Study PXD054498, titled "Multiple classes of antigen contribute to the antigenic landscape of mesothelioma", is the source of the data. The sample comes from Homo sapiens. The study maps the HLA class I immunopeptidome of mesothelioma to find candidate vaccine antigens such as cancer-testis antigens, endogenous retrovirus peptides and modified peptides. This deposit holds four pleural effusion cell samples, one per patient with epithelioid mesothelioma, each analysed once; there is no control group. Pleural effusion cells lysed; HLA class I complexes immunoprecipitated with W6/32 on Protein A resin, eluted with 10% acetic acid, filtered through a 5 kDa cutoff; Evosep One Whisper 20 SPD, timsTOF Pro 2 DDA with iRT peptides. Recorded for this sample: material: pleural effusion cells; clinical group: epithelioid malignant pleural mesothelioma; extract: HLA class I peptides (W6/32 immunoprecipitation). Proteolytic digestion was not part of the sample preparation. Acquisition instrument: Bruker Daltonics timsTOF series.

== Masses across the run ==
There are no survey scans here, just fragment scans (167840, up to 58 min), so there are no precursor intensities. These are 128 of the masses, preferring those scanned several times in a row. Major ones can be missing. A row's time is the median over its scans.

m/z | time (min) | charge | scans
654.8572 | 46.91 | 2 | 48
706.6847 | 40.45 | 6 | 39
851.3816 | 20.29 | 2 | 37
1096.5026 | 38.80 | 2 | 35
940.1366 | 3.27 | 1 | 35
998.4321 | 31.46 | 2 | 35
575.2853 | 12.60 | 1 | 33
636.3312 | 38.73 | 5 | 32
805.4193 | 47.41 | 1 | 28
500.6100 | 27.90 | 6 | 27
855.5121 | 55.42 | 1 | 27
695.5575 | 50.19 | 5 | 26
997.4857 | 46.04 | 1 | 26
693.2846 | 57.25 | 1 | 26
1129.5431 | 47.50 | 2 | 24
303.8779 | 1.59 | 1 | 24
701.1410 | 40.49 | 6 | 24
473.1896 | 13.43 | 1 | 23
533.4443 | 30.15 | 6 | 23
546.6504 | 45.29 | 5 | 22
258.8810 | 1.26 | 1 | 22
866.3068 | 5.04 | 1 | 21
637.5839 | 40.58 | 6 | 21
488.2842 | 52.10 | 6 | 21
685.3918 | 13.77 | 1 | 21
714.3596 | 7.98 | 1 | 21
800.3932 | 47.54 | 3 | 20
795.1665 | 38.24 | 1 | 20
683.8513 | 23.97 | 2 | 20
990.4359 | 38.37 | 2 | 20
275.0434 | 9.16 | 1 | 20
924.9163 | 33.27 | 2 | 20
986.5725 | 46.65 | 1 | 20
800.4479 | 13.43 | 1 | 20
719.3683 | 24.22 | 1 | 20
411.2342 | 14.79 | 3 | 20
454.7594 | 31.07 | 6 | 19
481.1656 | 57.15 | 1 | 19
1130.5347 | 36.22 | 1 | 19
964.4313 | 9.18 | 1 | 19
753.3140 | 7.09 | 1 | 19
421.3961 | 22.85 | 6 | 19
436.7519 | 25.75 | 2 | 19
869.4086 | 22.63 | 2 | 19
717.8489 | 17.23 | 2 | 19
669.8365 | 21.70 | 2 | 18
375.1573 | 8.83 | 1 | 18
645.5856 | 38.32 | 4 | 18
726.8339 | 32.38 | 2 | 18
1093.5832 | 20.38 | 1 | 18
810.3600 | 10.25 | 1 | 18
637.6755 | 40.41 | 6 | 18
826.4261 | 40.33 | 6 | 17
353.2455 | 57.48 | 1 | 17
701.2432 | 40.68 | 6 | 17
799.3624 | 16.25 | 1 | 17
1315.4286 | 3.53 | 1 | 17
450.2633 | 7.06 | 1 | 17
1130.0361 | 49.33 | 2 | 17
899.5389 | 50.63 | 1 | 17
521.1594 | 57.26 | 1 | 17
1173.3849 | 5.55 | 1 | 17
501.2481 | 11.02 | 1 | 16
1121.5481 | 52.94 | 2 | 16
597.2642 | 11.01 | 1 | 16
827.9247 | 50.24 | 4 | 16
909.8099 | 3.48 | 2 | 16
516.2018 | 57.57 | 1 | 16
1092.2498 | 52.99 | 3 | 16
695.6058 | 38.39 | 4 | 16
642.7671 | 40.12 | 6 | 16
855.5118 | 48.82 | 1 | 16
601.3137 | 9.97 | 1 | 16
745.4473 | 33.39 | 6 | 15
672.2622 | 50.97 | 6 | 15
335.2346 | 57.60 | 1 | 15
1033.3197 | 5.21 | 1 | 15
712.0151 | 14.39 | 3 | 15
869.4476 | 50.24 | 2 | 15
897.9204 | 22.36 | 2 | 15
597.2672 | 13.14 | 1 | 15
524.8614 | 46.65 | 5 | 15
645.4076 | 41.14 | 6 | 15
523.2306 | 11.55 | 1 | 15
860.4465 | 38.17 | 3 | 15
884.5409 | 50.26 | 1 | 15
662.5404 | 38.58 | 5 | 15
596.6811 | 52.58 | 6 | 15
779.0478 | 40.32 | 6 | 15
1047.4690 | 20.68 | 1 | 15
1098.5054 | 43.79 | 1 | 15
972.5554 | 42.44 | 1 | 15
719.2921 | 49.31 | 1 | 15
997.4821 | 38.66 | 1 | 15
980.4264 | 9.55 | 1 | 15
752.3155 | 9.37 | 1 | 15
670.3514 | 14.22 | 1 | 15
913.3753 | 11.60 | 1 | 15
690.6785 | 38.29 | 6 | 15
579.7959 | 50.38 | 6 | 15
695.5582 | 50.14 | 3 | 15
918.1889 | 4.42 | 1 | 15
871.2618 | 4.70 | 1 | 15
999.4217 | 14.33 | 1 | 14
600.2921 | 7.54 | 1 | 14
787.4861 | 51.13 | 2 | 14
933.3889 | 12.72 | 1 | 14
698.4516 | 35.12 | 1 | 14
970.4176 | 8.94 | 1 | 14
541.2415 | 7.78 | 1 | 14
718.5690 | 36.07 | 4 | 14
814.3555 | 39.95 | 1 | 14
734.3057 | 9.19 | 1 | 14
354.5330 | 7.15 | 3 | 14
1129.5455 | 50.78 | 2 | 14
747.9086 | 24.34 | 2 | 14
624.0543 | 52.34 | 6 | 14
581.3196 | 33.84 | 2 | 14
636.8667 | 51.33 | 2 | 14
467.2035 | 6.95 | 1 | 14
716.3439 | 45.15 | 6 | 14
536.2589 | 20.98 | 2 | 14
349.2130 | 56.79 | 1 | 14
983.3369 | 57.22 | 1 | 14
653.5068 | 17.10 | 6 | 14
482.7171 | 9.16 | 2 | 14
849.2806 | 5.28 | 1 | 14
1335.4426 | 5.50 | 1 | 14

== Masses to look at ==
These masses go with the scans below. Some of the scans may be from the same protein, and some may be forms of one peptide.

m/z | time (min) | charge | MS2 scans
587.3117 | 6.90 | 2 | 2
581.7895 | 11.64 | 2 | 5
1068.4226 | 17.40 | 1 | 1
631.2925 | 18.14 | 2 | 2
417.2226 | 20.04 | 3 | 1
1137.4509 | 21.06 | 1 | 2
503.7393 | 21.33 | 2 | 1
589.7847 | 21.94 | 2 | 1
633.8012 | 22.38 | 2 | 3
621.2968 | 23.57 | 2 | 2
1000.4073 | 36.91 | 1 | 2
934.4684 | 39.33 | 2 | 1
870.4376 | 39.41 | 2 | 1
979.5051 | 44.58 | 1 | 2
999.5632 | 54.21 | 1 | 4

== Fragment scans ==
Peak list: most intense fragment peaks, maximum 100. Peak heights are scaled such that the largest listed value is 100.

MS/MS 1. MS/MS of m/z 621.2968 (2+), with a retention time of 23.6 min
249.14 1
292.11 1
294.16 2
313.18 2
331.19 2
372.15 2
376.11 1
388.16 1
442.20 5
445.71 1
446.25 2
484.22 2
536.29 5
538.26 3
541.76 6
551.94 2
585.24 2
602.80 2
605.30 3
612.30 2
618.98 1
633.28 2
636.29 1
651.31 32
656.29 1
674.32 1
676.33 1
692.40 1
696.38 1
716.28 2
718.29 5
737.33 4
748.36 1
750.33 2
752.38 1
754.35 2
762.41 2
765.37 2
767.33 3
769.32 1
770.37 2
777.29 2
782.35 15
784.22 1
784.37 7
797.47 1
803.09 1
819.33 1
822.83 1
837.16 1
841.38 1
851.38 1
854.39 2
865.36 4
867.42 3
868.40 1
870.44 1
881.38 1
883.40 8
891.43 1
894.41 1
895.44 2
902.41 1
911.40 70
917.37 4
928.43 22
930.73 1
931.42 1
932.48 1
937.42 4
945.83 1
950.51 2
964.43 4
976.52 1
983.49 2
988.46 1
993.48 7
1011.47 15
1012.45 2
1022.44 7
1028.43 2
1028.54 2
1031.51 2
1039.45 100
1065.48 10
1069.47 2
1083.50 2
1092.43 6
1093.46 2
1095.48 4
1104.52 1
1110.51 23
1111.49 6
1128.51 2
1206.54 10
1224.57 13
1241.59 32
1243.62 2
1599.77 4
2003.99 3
Ion assignments: 331.19 (y3 +QAL), 1104.52 (y9), 294.16 (b2 +HR), 536.29 (b4 +LE), 651.31 (b5 +D), 782.35 (b6 +M), 911.40 (b7 +E), 1039.45 (b8 +Q), 313.18 (y3-18), 1022.44 (b8-17), 1093.46 (b9-17), 754.35 (a6), 883.40 (a7), 1011.47 (a8), 612.30 (precursor-18^2), 1241.59 (precursor), 376.11 (int. EDM), 1012.45 (a8 13C)
Likeliest peptide: HRLEDMEQAL
Posterior probability: 99%
Source protein: Plasma protease C1 inhibitor (SERPING1, P05155)

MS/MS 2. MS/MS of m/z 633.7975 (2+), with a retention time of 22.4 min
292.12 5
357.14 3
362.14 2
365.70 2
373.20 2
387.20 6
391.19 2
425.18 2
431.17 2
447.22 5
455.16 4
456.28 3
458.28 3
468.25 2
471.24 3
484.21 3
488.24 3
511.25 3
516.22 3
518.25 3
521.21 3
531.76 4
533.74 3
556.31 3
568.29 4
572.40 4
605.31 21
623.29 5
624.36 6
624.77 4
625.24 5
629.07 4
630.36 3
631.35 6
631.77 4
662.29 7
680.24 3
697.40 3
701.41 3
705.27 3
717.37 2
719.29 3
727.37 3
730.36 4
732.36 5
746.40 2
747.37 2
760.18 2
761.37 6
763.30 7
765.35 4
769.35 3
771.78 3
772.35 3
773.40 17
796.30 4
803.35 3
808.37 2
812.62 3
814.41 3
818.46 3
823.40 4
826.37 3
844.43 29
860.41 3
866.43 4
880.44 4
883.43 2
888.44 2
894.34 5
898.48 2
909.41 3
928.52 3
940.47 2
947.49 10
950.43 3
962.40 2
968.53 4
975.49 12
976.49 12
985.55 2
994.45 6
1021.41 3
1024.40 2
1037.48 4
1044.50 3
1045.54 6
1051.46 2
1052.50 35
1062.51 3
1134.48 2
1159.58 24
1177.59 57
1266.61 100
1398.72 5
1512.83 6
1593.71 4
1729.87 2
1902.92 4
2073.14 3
Ion assignments: 292.12 (y2 +SW), 662.29 (y6), 1052.50 (y9 +PRH), 468.25 (b4), 605.31 (b5 +H), 773.40 (b7 +PA), 387.20 (b7^2), 844.43 (b8 +A), 975.49 (b9 +M), 488.24 (b9^2), 1062.51 (b10 +S), 531.76 (b10^2), 518.25 (y9-17^2), 1044.50 (b10-18), 947.49 (a9), 976.49 (b9 13C)
Likeliest peptide: DVPRHPAAMSW
Posterior probability: 99%
Source protein: F-box/WD repeat-containing protein 5 (FBXW5, Q969U6)

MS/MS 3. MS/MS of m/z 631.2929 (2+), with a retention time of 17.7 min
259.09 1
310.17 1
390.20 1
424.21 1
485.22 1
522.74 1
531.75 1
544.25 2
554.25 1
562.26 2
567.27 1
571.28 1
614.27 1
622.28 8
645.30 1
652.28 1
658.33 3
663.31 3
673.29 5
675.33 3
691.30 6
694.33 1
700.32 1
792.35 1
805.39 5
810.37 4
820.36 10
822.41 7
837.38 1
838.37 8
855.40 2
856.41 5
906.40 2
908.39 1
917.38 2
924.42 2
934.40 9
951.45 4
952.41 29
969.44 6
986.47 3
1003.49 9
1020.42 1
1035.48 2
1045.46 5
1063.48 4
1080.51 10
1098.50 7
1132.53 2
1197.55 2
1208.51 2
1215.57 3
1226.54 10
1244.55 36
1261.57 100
Ion assignments: 310.17 (y2 +KY), 571.28 (y4 +FN), 700.32 (y5 +E), 856.41 (y6 +R), 1003.49 (y7 +F), 1132.53 (y8 +E), 259.09 (b2 +EE), 562.26 (b4 +FR), 691.30 (b5 +E), 838.37 (b6 +F), 952.41 (b7 +N), 1080.51 (b8 +K), 554.25 (y4-17), 986.47 (y7-17), 544.25 (b4-18), 673.29 (b5-18), 820.36 (b6-18), 934.40 (b7-18), 1063.48 (b8-17), 531.75 (b8-18^2), 663.31 (a5), 810.37 (a6), 924.42 (a7), 622.28 (precursor-18^2), 1261.57 (precursor)
Likeliest peptide: EEFREFNKY
Posterior probability: 99%
Source protein: Lysine-specific demethylase 4C (KDM4C, Q9H3R0)

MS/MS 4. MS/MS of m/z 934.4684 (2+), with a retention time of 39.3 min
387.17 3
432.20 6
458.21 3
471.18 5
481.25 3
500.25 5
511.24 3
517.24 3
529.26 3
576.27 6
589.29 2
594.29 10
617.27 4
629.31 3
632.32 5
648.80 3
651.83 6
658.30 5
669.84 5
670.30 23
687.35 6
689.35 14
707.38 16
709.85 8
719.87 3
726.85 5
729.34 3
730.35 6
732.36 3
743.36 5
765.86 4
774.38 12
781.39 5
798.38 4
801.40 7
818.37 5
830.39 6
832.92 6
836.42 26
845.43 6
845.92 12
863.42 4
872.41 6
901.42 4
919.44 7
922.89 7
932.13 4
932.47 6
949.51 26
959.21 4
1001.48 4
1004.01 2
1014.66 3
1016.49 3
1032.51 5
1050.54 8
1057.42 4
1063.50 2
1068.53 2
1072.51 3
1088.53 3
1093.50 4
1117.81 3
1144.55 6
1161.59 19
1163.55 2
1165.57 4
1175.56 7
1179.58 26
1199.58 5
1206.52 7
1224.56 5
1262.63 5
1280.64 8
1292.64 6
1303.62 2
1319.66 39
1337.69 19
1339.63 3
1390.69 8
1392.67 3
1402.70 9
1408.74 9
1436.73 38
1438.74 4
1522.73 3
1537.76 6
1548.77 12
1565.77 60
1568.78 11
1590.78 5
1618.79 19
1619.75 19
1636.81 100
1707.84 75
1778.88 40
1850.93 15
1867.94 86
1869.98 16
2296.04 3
Ion assignments: 432.20 (y5), 689.35 (y8 +TGV), 818.37 (y9 +E), 919.44 (y10 +T), 1032.51 (y11 +L), 594.29 (b5), 707.38 (b6 +L), 836.42 (b7 +E), 949.51 (b8 +L), 1050.54 (b9 +T), 1179.58 (b10 +E), 1280.64 (b11 +T), 1337.69 (b12 +G), 1436.73 (b13 +V), 1565.77 (b14 +E), 1636.81 (b15 +A), 1707.84 (b16 +A), 1778.88 (b17 +A), 901.42 (y10-18), 932.47 (b8-17), 1262.63 (b11-18), 632.32 (b11-17^2), 1319.66 (b12-18), 709.85 (b13-18^2), 1548.77 (b14-17), 774.38 (b14-18^2), 1618.79 (b15-18), 1619.75 (b15-17), 845.43 (b16-18^2), 845.92 (b16-17^2), 1408.74 (a13), 1537.76 (a14), 1867.94 (precursor)
Likeliest peptide: QHQTVLELTETGVEAAAA
Posterior probability: 99%
Source protein: Plasma protease C1 inhibitor (SERPING1, P05155)

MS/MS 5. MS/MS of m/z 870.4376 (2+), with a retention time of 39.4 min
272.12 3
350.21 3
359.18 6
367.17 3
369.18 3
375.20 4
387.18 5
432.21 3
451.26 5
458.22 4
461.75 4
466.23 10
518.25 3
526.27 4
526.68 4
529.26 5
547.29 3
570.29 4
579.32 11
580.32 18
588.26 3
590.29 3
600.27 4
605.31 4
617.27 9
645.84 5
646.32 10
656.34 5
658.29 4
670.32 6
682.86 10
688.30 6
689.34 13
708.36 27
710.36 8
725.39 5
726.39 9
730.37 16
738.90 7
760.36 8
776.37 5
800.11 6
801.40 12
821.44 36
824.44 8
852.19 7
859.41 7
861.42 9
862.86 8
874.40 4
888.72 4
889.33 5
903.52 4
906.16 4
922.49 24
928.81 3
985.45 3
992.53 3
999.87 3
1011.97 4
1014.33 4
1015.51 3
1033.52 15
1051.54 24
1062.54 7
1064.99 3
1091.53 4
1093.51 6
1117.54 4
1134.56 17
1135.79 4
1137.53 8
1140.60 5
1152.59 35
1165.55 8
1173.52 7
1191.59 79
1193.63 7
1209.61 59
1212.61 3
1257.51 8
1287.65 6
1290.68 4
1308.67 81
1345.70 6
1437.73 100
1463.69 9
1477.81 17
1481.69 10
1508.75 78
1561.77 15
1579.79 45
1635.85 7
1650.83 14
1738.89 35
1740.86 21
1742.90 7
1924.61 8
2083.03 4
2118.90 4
Compared with scan 4, the neutral mass is about 128.06 Da lighter. Shared peaks include that scan's y5 and y8. Moved by the same mass: scan 4's b5 to 466.23 (b4 here), b6 to 579.32 (b5 here), b7 to 708.36 (b6 here), b8 to 821.44 (b7 here), b9 to 922.49 (b8 here).
Ion assignments: 432.21 (y5), 689.34 (y8 +TGV), 367.17 (b3 +HQT), 466.23 (b4 +V), 579.32 (b5 +L), 708.36 (b6 +E), 821.44 (b7 +L), 922.49 (b8 +T), 461.75 (b8^2), 1051.54 (b9 +E), 526.27 (b9^2), 1152.59 (b10 +T), 1209.61 (b11 +G), 605.31 (b11^2), 1308.67 (b12 +V), 1437.73 (b13 +E), 1508.75 (b14 +A), 1579.79 (b15 +A), 1650.83 (b16 +A), 570.29 (y7-18), 1033.52 (b9-18), 1134.56 (b10-18), 1191.59 (b11-18), 1290.68 (b12-18), 645.84 (b12-18^2), 646.32 (b12-17^2), 710.36 (b13-18^2), 1561.77 (b15-18), 861.42 (precursor-18^2), 272.12 (int. EAA), 387.18 (int. ETGV)
Likeliest peptide: HQTVLELTETGVEAAAA
Posterior probability: 99%
Source protein: Plasma protease C1 inhibitor (SERPING1, P05155)

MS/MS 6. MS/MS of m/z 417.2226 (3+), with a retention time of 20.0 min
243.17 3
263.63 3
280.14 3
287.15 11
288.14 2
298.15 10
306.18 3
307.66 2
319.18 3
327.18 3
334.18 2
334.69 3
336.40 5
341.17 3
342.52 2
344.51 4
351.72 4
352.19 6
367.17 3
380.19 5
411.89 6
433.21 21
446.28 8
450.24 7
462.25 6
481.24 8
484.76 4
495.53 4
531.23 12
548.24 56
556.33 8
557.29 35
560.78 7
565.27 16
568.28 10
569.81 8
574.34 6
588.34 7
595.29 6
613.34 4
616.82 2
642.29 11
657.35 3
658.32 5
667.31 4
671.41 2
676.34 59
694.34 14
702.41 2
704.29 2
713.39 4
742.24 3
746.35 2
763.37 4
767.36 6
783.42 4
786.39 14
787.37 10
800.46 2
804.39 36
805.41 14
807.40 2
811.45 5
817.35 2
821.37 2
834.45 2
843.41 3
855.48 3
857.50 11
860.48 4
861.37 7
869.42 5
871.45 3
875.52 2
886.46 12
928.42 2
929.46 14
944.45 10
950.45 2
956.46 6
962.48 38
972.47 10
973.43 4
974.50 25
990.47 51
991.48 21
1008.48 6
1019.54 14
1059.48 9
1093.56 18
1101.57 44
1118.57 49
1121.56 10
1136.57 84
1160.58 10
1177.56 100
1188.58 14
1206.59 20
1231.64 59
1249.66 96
Ion assignments: 446.28 (y3 +WKL), 574.34 (y4 +Q), 702.41 (y5 +K), 351.72 (y5^2), 433.21 (b3 +FRE), 548.24 (b4 +D), 676.34 (b5 +K), 804.39 (b6 +Q), 990.47 (b7 +W), 1118.57 (b8 +K), 243.17 (y2-17), 556.33 (y4-18), 557.29 (y4-17), 929.46 (y7-17), 287.15 (b2-17), 658.32 (b5-18), 786.39 (b6-18), 787.37 (b6-17), 972.47 (b7-18), 973.43 (b7-17), 1101.57 (b8-17), 962.48 (a7), 1249.66 (precursor), 805.41 (b6 13C), 991.48 (b7 13C)
Likeliest peptide: FREDKQWKL
Posterior probability: 99%
Source protein: Protein rogdi homolog (ROGDI, Q9GZN7)

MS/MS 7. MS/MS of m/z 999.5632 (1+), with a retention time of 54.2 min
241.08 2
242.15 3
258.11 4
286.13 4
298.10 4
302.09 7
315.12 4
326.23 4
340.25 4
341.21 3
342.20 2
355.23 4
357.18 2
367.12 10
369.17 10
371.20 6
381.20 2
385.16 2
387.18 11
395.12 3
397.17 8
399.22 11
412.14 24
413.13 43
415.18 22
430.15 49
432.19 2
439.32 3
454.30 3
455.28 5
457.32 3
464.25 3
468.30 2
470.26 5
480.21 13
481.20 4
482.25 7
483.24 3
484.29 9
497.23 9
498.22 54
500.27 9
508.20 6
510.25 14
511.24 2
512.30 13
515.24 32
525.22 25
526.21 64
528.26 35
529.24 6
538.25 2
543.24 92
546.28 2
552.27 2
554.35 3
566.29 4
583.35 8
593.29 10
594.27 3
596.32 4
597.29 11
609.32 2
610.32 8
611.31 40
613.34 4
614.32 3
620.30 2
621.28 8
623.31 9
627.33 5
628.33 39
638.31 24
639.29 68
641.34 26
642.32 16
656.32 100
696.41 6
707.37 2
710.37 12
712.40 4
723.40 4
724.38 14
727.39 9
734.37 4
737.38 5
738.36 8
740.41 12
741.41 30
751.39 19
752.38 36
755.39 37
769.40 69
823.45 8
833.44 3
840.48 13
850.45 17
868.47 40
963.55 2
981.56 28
Ion assignments: 258.11 (b2 +QE), 315.12 (b3 +G), 430.15 (b4 +D), 543.24 (b5 +I), 656.32 (b6 +I), 769.40 (b7 +L), 868.47 (b8 +V), 439.32 (y4-18), 412.14 (b4-18), 413.13 (b4-17), 525.22 (b5-18), 526.21 (b5-17), 638.31 (b6-18), 639.29 (b6-17), 751.39 (b7-18), 752.38 (b7-17), 515.24 (a5), 628.33 (a6), 741.41 (a7), 840.48 (a8), 981.56 (precursor-18), 286.13 (int. GDI), 302.09 (int. EGD), 340.25 (int. IIL), 342.20 (int. DII), 399.22 (int. GDII), 415.18 (int. EGDI), 455.28 (int. DIIL)
Likeliest peptide: QEGDIILVL
Posterior probability: 99%
Source protein: Neutrophil cytosol factor 2 (NCF2, P19878)

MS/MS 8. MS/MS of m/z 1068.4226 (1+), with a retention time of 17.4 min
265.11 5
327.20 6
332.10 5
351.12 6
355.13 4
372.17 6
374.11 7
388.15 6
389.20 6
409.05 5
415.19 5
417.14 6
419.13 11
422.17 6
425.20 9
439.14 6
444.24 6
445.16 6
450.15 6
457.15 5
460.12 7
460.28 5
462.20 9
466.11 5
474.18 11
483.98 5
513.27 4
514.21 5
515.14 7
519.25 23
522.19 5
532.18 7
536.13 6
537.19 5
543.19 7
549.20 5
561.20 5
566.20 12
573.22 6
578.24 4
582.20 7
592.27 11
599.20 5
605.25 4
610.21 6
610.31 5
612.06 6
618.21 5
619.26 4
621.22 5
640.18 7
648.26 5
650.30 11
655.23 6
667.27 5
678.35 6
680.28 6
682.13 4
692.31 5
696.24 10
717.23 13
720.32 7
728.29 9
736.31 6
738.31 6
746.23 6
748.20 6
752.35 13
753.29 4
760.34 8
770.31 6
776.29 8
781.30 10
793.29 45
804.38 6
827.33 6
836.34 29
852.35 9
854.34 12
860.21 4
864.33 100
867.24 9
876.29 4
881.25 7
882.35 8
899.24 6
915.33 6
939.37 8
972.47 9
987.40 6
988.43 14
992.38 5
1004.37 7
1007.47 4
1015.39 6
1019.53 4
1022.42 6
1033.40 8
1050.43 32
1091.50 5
Ion assignments: 519.25 (y4), 650.30 (y5 +M), 852.35 (y7 +DS), 332.10 (b3 +SED), 419.13 (b4 +S), 793.29 (b7 +MKD), 864.33 (b8 +A), 720.32 (y6-17), 532.18 (b5-18), 776.29 (b7-17), 836.34 (a8), 1050.43 (precursor-18), 462.20 (int. DSMK)
Likeliest peptide: SEDSMKDAW
Posterior probability: 99%
Source protein: Neutrophil cytosol factor 2 (NCF2, P19878)

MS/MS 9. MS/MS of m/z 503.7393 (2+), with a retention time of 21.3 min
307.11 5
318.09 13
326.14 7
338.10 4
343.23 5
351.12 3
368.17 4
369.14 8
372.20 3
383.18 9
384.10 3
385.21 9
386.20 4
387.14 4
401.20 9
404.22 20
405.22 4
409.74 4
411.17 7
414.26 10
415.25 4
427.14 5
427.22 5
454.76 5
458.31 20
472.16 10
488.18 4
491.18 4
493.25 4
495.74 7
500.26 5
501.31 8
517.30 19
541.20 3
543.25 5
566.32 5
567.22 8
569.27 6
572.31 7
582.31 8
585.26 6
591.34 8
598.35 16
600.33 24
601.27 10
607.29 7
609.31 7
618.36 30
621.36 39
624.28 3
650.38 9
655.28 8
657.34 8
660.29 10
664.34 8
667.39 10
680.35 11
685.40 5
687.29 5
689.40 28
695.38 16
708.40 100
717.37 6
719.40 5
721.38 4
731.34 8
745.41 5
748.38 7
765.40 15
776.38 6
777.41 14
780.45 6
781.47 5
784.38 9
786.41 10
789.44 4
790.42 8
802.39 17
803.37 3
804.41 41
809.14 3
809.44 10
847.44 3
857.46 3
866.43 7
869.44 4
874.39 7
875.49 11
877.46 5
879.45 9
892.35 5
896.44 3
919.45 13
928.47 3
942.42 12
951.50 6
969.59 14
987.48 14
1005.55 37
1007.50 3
Ion assignments: 404.22 (y3 +KAW), 517.30 (y4 +I), 618.36 (y5 +T), 689.40 (y6 +A), 804.41 (y7 +D), 919.45 (y8 +D), 318.09 (b3 +SDD), 731.34 (b7), 802.39 (b8 +A), 600.33 (y5-18), 786.41 (y7-18), 472.16 (b5-18), 585.26 (b6-18), 784.38 (b8-18), 343.23 (int. TIK), 401.20 (int. DATI), 414.26 (int. ATIK), 405.22 (y3 13C)
Likeliest peptide: SDDATIKAW
Posterior probability: 99%
Source protein: F-box/WD repeat-containing protein 5 (FBXW5, Q969U6)

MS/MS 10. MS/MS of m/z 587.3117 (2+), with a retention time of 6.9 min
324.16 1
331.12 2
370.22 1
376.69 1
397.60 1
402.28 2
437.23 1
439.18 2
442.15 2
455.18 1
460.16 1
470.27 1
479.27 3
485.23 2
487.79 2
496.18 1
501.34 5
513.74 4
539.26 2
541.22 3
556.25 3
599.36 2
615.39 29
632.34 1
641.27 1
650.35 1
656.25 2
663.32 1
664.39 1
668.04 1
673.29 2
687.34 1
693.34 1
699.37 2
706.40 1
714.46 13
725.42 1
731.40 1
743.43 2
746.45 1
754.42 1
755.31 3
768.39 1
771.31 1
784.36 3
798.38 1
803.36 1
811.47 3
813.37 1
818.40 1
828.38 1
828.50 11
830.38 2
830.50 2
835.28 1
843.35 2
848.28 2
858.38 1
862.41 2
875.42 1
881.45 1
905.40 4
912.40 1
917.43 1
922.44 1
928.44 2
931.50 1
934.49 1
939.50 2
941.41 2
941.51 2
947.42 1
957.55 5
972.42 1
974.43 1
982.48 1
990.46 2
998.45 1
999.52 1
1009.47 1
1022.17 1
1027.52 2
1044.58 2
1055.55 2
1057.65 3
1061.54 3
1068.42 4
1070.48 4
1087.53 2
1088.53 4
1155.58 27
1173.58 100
Ion assignments: 402.28 (y3 +VKR), 501.34 (y4 +V), 615.39 (y5 +N), 714.46 (y6 +V), 828.50 (y7 +N), 957.55 (y8 +E), 479.27 (y8^2), 1044.58 (y9 +S), 460.16 (b4), 673.29 (b6 +VN), 999.52 (b9 +VVK), 811.47 (y7-17), 939.50 (y8-18), 470.27 (y8-18^2), 1027.52 (y9-17), 442.15 (b4-18), 541.22 (b5-18), 656.25 (b6-17), 755.31 (b7-17), 982.48 (b9-17), 331.12 (int. SEN)
Likeliest peptide: ESENVNVVKR
Posterior probability: 99%
Source protein: F-box/WD repeat-containing protein 5 (FBXW5, Q969U6)

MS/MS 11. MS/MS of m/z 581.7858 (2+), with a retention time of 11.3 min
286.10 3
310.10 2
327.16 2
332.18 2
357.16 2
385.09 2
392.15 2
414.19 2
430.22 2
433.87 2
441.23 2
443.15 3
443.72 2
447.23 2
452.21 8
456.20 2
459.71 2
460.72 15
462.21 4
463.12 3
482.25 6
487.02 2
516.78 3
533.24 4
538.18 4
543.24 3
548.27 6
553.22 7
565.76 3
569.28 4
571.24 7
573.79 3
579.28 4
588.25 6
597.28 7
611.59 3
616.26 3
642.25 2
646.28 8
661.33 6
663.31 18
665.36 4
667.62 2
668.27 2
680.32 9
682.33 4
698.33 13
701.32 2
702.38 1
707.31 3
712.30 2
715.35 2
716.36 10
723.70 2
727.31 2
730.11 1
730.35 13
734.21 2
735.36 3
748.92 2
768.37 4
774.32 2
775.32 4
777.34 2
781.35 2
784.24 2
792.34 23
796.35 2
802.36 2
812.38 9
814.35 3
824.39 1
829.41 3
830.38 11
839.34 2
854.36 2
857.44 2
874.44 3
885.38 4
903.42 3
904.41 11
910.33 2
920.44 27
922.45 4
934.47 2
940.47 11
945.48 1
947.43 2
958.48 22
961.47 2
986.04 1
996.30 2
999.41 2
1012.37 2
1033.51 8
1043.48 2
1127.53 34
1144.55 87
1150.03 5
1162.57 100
Ion assignments: 447.23 (y3 +NKW), 548.27 (y4 +T), 663.31 (y5 +D), 792.34 (y6 +E), 920.44 (y7 +K), 460.72 (y7^2), 1033.51 (y8 +I), 716.36 (b6), 830.38 (b7 +N), 958.48 (b8 +K), 646.28 (y5-17), 774.32 (y6-18), 775.32 (y6-17), 903.42 (y7-17), 452.21 (y7-17^2), 482.25 (b4-18), 597.28 (b5-18), 698.33 (b6-18), 812.38 (b7-18), 940.47 (b8-18), 1162.57 (precursor)
Likeliest peptide: EIKEDTNKW
Posterior probability: 99%
Source protein: LINE-1 retrotransposable element ORF2 protein (O00370)

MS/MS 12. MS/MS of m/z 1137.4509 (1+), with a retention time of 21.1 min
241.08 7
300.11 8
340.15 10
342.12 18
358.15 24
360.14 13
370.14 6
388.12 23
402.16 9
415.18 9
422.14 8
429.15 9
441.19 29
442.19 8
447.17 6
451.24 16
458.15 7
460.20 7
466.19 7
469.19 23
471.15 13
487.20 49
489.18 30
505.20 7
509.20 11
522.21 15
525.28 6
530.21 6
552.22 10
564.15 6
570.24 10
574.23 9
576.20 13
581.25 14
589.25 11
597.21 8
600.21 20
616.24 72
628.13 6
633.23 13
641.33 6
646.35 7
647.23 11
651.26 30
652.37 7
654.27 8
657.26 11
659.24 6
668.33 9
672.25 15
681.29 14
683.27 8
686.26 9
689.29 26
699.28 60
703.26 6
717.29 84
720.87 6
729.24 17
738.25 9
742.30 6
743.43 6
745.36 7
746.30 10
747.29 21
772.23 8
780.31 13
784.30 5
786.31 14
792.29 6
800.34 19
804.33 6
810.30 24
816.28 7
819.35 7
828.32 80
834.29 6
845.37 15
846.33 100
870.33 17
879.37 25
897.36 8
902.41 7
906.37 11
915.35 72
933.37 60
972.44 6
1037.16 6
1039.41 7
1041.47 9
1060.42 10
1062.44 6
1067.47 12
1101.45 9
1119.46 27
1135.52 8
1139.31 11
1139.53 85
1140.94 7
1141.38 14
Ion assignments: 522.21 (y4), 651.26 (y5 +E), 780.31 (y6 +E), 879.37 (y7 +V), 358.15 (b3 +EEV), 487.20 (b4 +E), 616.24 (b5 +E), 717.29 (b6 +T), 846.33 (b7 +E), 933.37 (b8 +S), 469.19 (b4-18), 699.28 (b6-18), 828.32 (b7-18), 915.35 (b8-18), 689.29 (a6), 1119.46 (precursor-18), 342.12 (int. EET-18), 360.14 (int. EET), 447.17 (int. ETES), 489.18 (int. EETE)
Likeliest peptide: EEVEETESW
Posterior probability: 99%
Source protein: Lysine-specific demethylase 4C (KDM4C, Q9H3R0)

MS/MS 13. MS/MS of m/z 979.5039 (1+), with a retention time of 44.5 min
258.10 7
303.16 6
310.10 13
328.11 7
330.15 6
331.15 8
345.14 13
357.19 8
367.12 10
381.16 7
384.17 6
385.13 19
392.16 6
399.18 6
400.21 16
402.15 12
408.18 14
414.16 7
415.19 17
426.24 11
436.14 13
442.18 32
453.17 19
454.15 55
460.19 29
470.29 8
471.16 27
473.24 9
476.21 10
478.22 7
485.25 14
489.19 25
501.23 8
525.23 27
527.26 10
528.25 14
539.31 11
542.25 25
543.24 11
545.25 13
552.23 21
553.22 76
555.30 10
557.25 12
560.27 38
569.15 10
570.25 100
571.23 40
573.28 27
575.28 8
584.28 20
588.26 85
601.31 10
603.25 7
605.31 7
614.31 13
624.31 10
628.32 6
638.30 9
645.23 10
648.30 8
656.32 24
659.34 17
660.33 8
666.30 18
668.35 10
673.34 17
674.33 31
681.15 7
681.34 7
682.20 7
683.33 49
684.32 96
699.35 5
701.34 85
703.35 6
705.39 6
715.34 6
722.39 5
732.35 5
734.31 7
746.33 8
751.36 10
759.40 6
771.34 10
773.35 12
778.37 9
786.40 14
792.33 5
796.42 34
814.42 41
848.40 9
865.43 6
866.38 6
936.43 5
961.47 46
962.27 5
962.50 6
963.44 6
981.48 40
Ion assignments: 722.39 (y7), 258.10 (b2 +QE), 345.14 (b3 +S), 402.15 (b4 +G), 489.19 (b5 +S), 588.26 (b6 +V), 701.34 (b7 +I), 814.42 (b8 +I), 385.13 (b4-17), 471.16 (b5-18), 570.25 (b6-18), 571.23 (b6-17), 683.33 (b7-18), 684.32 (b7-17), 796.42 (b8-18), 560.27 (a6), 673.34 (a7), 961.47 (precursor-18), 962.50 (precursor-17)
Likeliest peptide: QESGSVIIF
Posterior probability: 99%
Source protein: Probable ATP-dependent RNA helicase DDX46 (DDX46, Q7L014)

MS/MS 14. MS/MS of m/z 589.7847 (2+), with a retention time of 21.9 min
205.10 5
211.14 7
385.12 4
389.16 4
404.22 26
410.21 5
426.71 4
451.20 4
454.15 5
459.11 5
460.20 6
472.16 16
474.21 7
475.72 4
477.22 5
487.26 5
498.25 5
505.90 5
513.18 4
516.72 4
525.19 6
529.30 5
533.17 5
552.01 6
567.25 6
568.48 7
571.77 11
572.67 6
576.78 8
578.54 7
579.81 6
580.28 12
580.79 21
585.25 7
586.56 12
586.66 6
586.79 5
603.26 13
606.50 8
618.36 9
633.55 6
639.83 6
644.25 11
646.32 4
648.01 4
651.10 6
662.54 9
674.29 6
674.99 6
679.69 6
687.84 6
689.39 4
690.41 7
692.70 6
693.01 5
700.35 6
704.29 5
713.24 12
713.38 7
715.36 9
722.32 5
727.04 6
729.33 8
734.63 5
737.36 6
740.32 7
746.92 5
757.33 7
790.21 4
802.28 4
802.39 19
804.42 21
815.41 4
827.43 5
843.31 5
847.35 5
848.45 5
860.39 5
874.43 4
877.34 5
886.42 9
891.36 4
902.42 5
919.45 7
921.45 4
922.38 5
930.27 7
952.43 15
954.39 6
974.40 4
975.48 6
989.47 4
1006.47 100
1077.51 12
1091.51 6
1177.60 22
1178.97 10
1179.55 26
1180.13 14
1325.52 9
Compared with scan 9, this peptide measures about 172.09 Da heavier. The peaks in common include scan 9's y3, y5, y6, y7 and y8.
Ion assignments: 205.10 (y1 +W), 404.22 (y3 +KA), 618.36 (y5 +TI), 689.39 (y6 +A), 804.42 (y7 +D), 919.45 (y8 +D), 1006.47 (y9 +S), 1077.51 (y10 +A), 902.42 (y8-17), 989.47 (y9-17), 472.16 (b5-18), 644.25 (b7-18), 757.33 (b8-18), 886.42 (b9-17), 580.79 (precursor-18^2)
Likeliest peptide: TASDDATIKAW
Posterior probability: 99%
Source protein: F-box/WD repeat-containing protein 5 (FBXW5, Q969U6)

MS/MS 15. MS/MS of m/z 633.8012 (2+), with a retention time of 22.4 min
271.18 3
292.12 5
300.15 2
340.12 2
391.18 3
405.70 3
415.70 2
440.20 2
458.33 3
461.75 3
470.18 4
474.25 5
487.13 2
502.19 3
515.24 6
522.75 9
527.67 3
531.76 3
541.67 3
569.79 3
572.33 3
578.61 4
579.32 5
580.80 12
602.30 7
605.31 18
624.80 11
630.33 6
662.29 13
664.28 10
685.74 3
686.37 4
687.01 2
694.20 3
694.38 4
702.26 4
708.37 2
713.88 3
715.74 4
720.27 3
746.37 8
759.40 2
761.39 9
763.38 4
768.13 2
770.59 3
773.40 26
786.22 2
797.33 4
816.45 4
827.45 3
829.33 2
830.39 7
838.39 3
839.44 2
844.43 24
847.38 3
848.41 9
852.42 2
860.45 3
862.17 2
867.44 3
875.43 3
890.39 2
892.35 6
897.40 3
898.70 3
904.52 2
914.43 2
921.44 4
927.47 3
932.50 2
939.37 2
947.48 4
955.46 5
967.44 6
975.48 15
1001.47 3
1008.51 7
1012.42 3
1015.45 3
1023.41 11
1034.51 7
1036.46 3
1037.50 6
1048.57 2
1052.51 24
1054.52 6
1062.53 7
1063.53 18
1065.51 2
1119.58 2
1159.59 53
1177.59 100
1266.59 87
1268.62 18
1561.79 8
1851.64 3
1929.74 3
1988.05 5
The same precursor as scan 2 and at about the same time. Shared peaks include scan 2's b7, b8, b9, b10, b10^2, y2, y6 and y9.
Ion assignments: 292.12 (y2 +SW), 662.29 (y6), 955.46 (y8 +RH), 1052.51 (y9 +P), 605.31 (b5), 773.40 (b7 +PA), 844.43 (b8 +A), 975.48 (b9 +M), 1062.53 (b10 +S), 531.76 (b10^2), 391.18 (y7-18^2), 1034.51 (y9-18), 522.75 (b10-18^2), 816.45 (a8), 947.48 (a9), 624.80 (precursor-18^2), 1266.59 (precursor)
Likeliest peptide: DVPRHPAAMSW
Posterior probability: 99%
Source protein: F-box/WD repeat-containing protein 5 (FBXW5, Q969U6)

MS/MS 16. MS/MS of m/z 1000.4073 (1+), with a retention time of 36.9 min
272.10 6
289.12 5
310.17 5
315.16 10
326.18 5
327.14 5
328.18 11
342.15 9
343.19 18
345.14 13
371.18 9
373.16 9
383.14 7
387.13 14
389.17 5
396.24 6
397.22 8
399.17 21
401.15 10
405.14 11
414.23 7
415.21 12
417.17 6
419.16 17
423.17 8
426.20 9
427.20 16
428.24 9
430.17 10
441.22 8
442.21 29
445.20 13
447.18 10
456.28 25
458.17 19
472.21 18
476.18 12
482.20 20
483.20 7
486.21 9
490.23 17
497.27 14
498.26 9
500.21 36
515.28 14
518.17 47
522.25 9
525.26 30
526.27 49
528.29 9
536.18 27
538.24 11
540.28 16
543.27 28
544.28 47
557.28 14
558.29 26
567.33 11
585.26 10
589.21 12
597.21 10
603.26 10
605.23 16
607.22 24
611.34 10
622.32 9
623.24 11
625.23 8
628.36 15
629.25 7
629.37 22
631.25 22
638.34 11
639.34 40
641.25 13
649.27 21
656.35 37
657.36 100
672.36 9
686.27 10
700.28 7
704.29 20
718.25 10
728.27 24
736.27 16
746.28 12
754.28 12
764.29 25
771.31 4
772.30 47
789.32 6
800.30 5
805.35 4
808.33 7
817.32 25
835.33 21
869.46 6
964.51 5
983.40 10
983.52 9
Ion assignments: 483.20 (y4), 641.25 (y6 +GT), 772.30 (y7 +M), 417.17 (b4), 649.27 (b6 +TM), 764.29 (b7 +D), 835.33 (b8 +A), 623.24 (y6-18), 754.28 (y7-18), 399.17 (b4-18), 500.21 (b5-18), 631.25 (b6-18), 746.28 (b7-18), 817.32 (b8-18), 983.40 (precursor-17)
Likeliest peptide: EVMGTMDAF
Posterior probability: 99%
Source protein: Transcription factor SOX-8 (SOX8, P57073)

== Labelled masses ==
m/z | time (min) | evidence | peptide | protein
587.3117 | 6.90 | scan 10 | ESENVNVVKR | FBXW5
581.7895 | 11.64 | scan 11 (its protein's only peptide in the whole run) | EIKEDTNKW | LINE-1 retrotransposable element ORF2 protein (O00370) (rests on one peptide)
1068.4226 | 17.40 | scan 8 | SEDSMKDAW | NCF2
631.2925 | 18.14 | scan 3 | EEFREFNKY | KDM4C
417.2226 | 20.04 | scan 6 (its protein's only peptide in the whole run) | FREDKQWKL | ROGDI (rests on one peptide)
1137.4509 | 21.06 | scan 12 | EEVEETESW | KDM4C
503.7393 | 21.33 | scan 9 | SDDATIKAW | FBXW5
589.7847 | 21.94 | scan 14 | TASDDATIKAW | FBXW5
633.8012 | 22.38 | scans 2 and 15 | DVPRHPAAMSW | FBXW5
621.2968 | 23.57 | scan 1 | HRLEDMEQAL | SERPING1
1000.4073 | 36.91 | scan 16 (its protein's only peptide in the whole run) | EVMGTMDAF | SOX8 (rests on one peptide)
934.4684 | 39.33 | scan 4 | QHQTVLELTETGVEAAAA | SERPING1
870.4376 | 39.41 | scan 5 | HQTVLELTETGVEAAAA | SERPING1
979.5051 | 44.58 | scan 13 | QESGSVIIF | DDX46
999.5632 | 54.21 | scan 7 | QEGDIILVL | NCF2

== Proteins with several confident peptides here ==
- Scans 1, 4 and 5: 3 peptides of Plasma protease C1 inhibitor (SERPING1, P05155). These scans cover residues 365-374 and 442-459 of its 500 residues.
- Scans 2, 9, 10, 14 and 15: 4 peptides of F-box/WD repeat-containing protein 5 (FBXW5, Q969U6). These scans cover residues 59-69, 228-237 and 528-538 of its 566 residues.
- Scans 3 and 12: 2 peptides of Lysine-specific demethylase 4C (KDM4C, Q9H3R0). These scans cover residues 24-32 and 605-613 of its 1056 residues.
- Scans 7 and 8: 2 peptides of Neutrophil cytosol factor 2 (NCF2, P19878). These scans cover residues 406-414 and 479-487 of its 526 residues.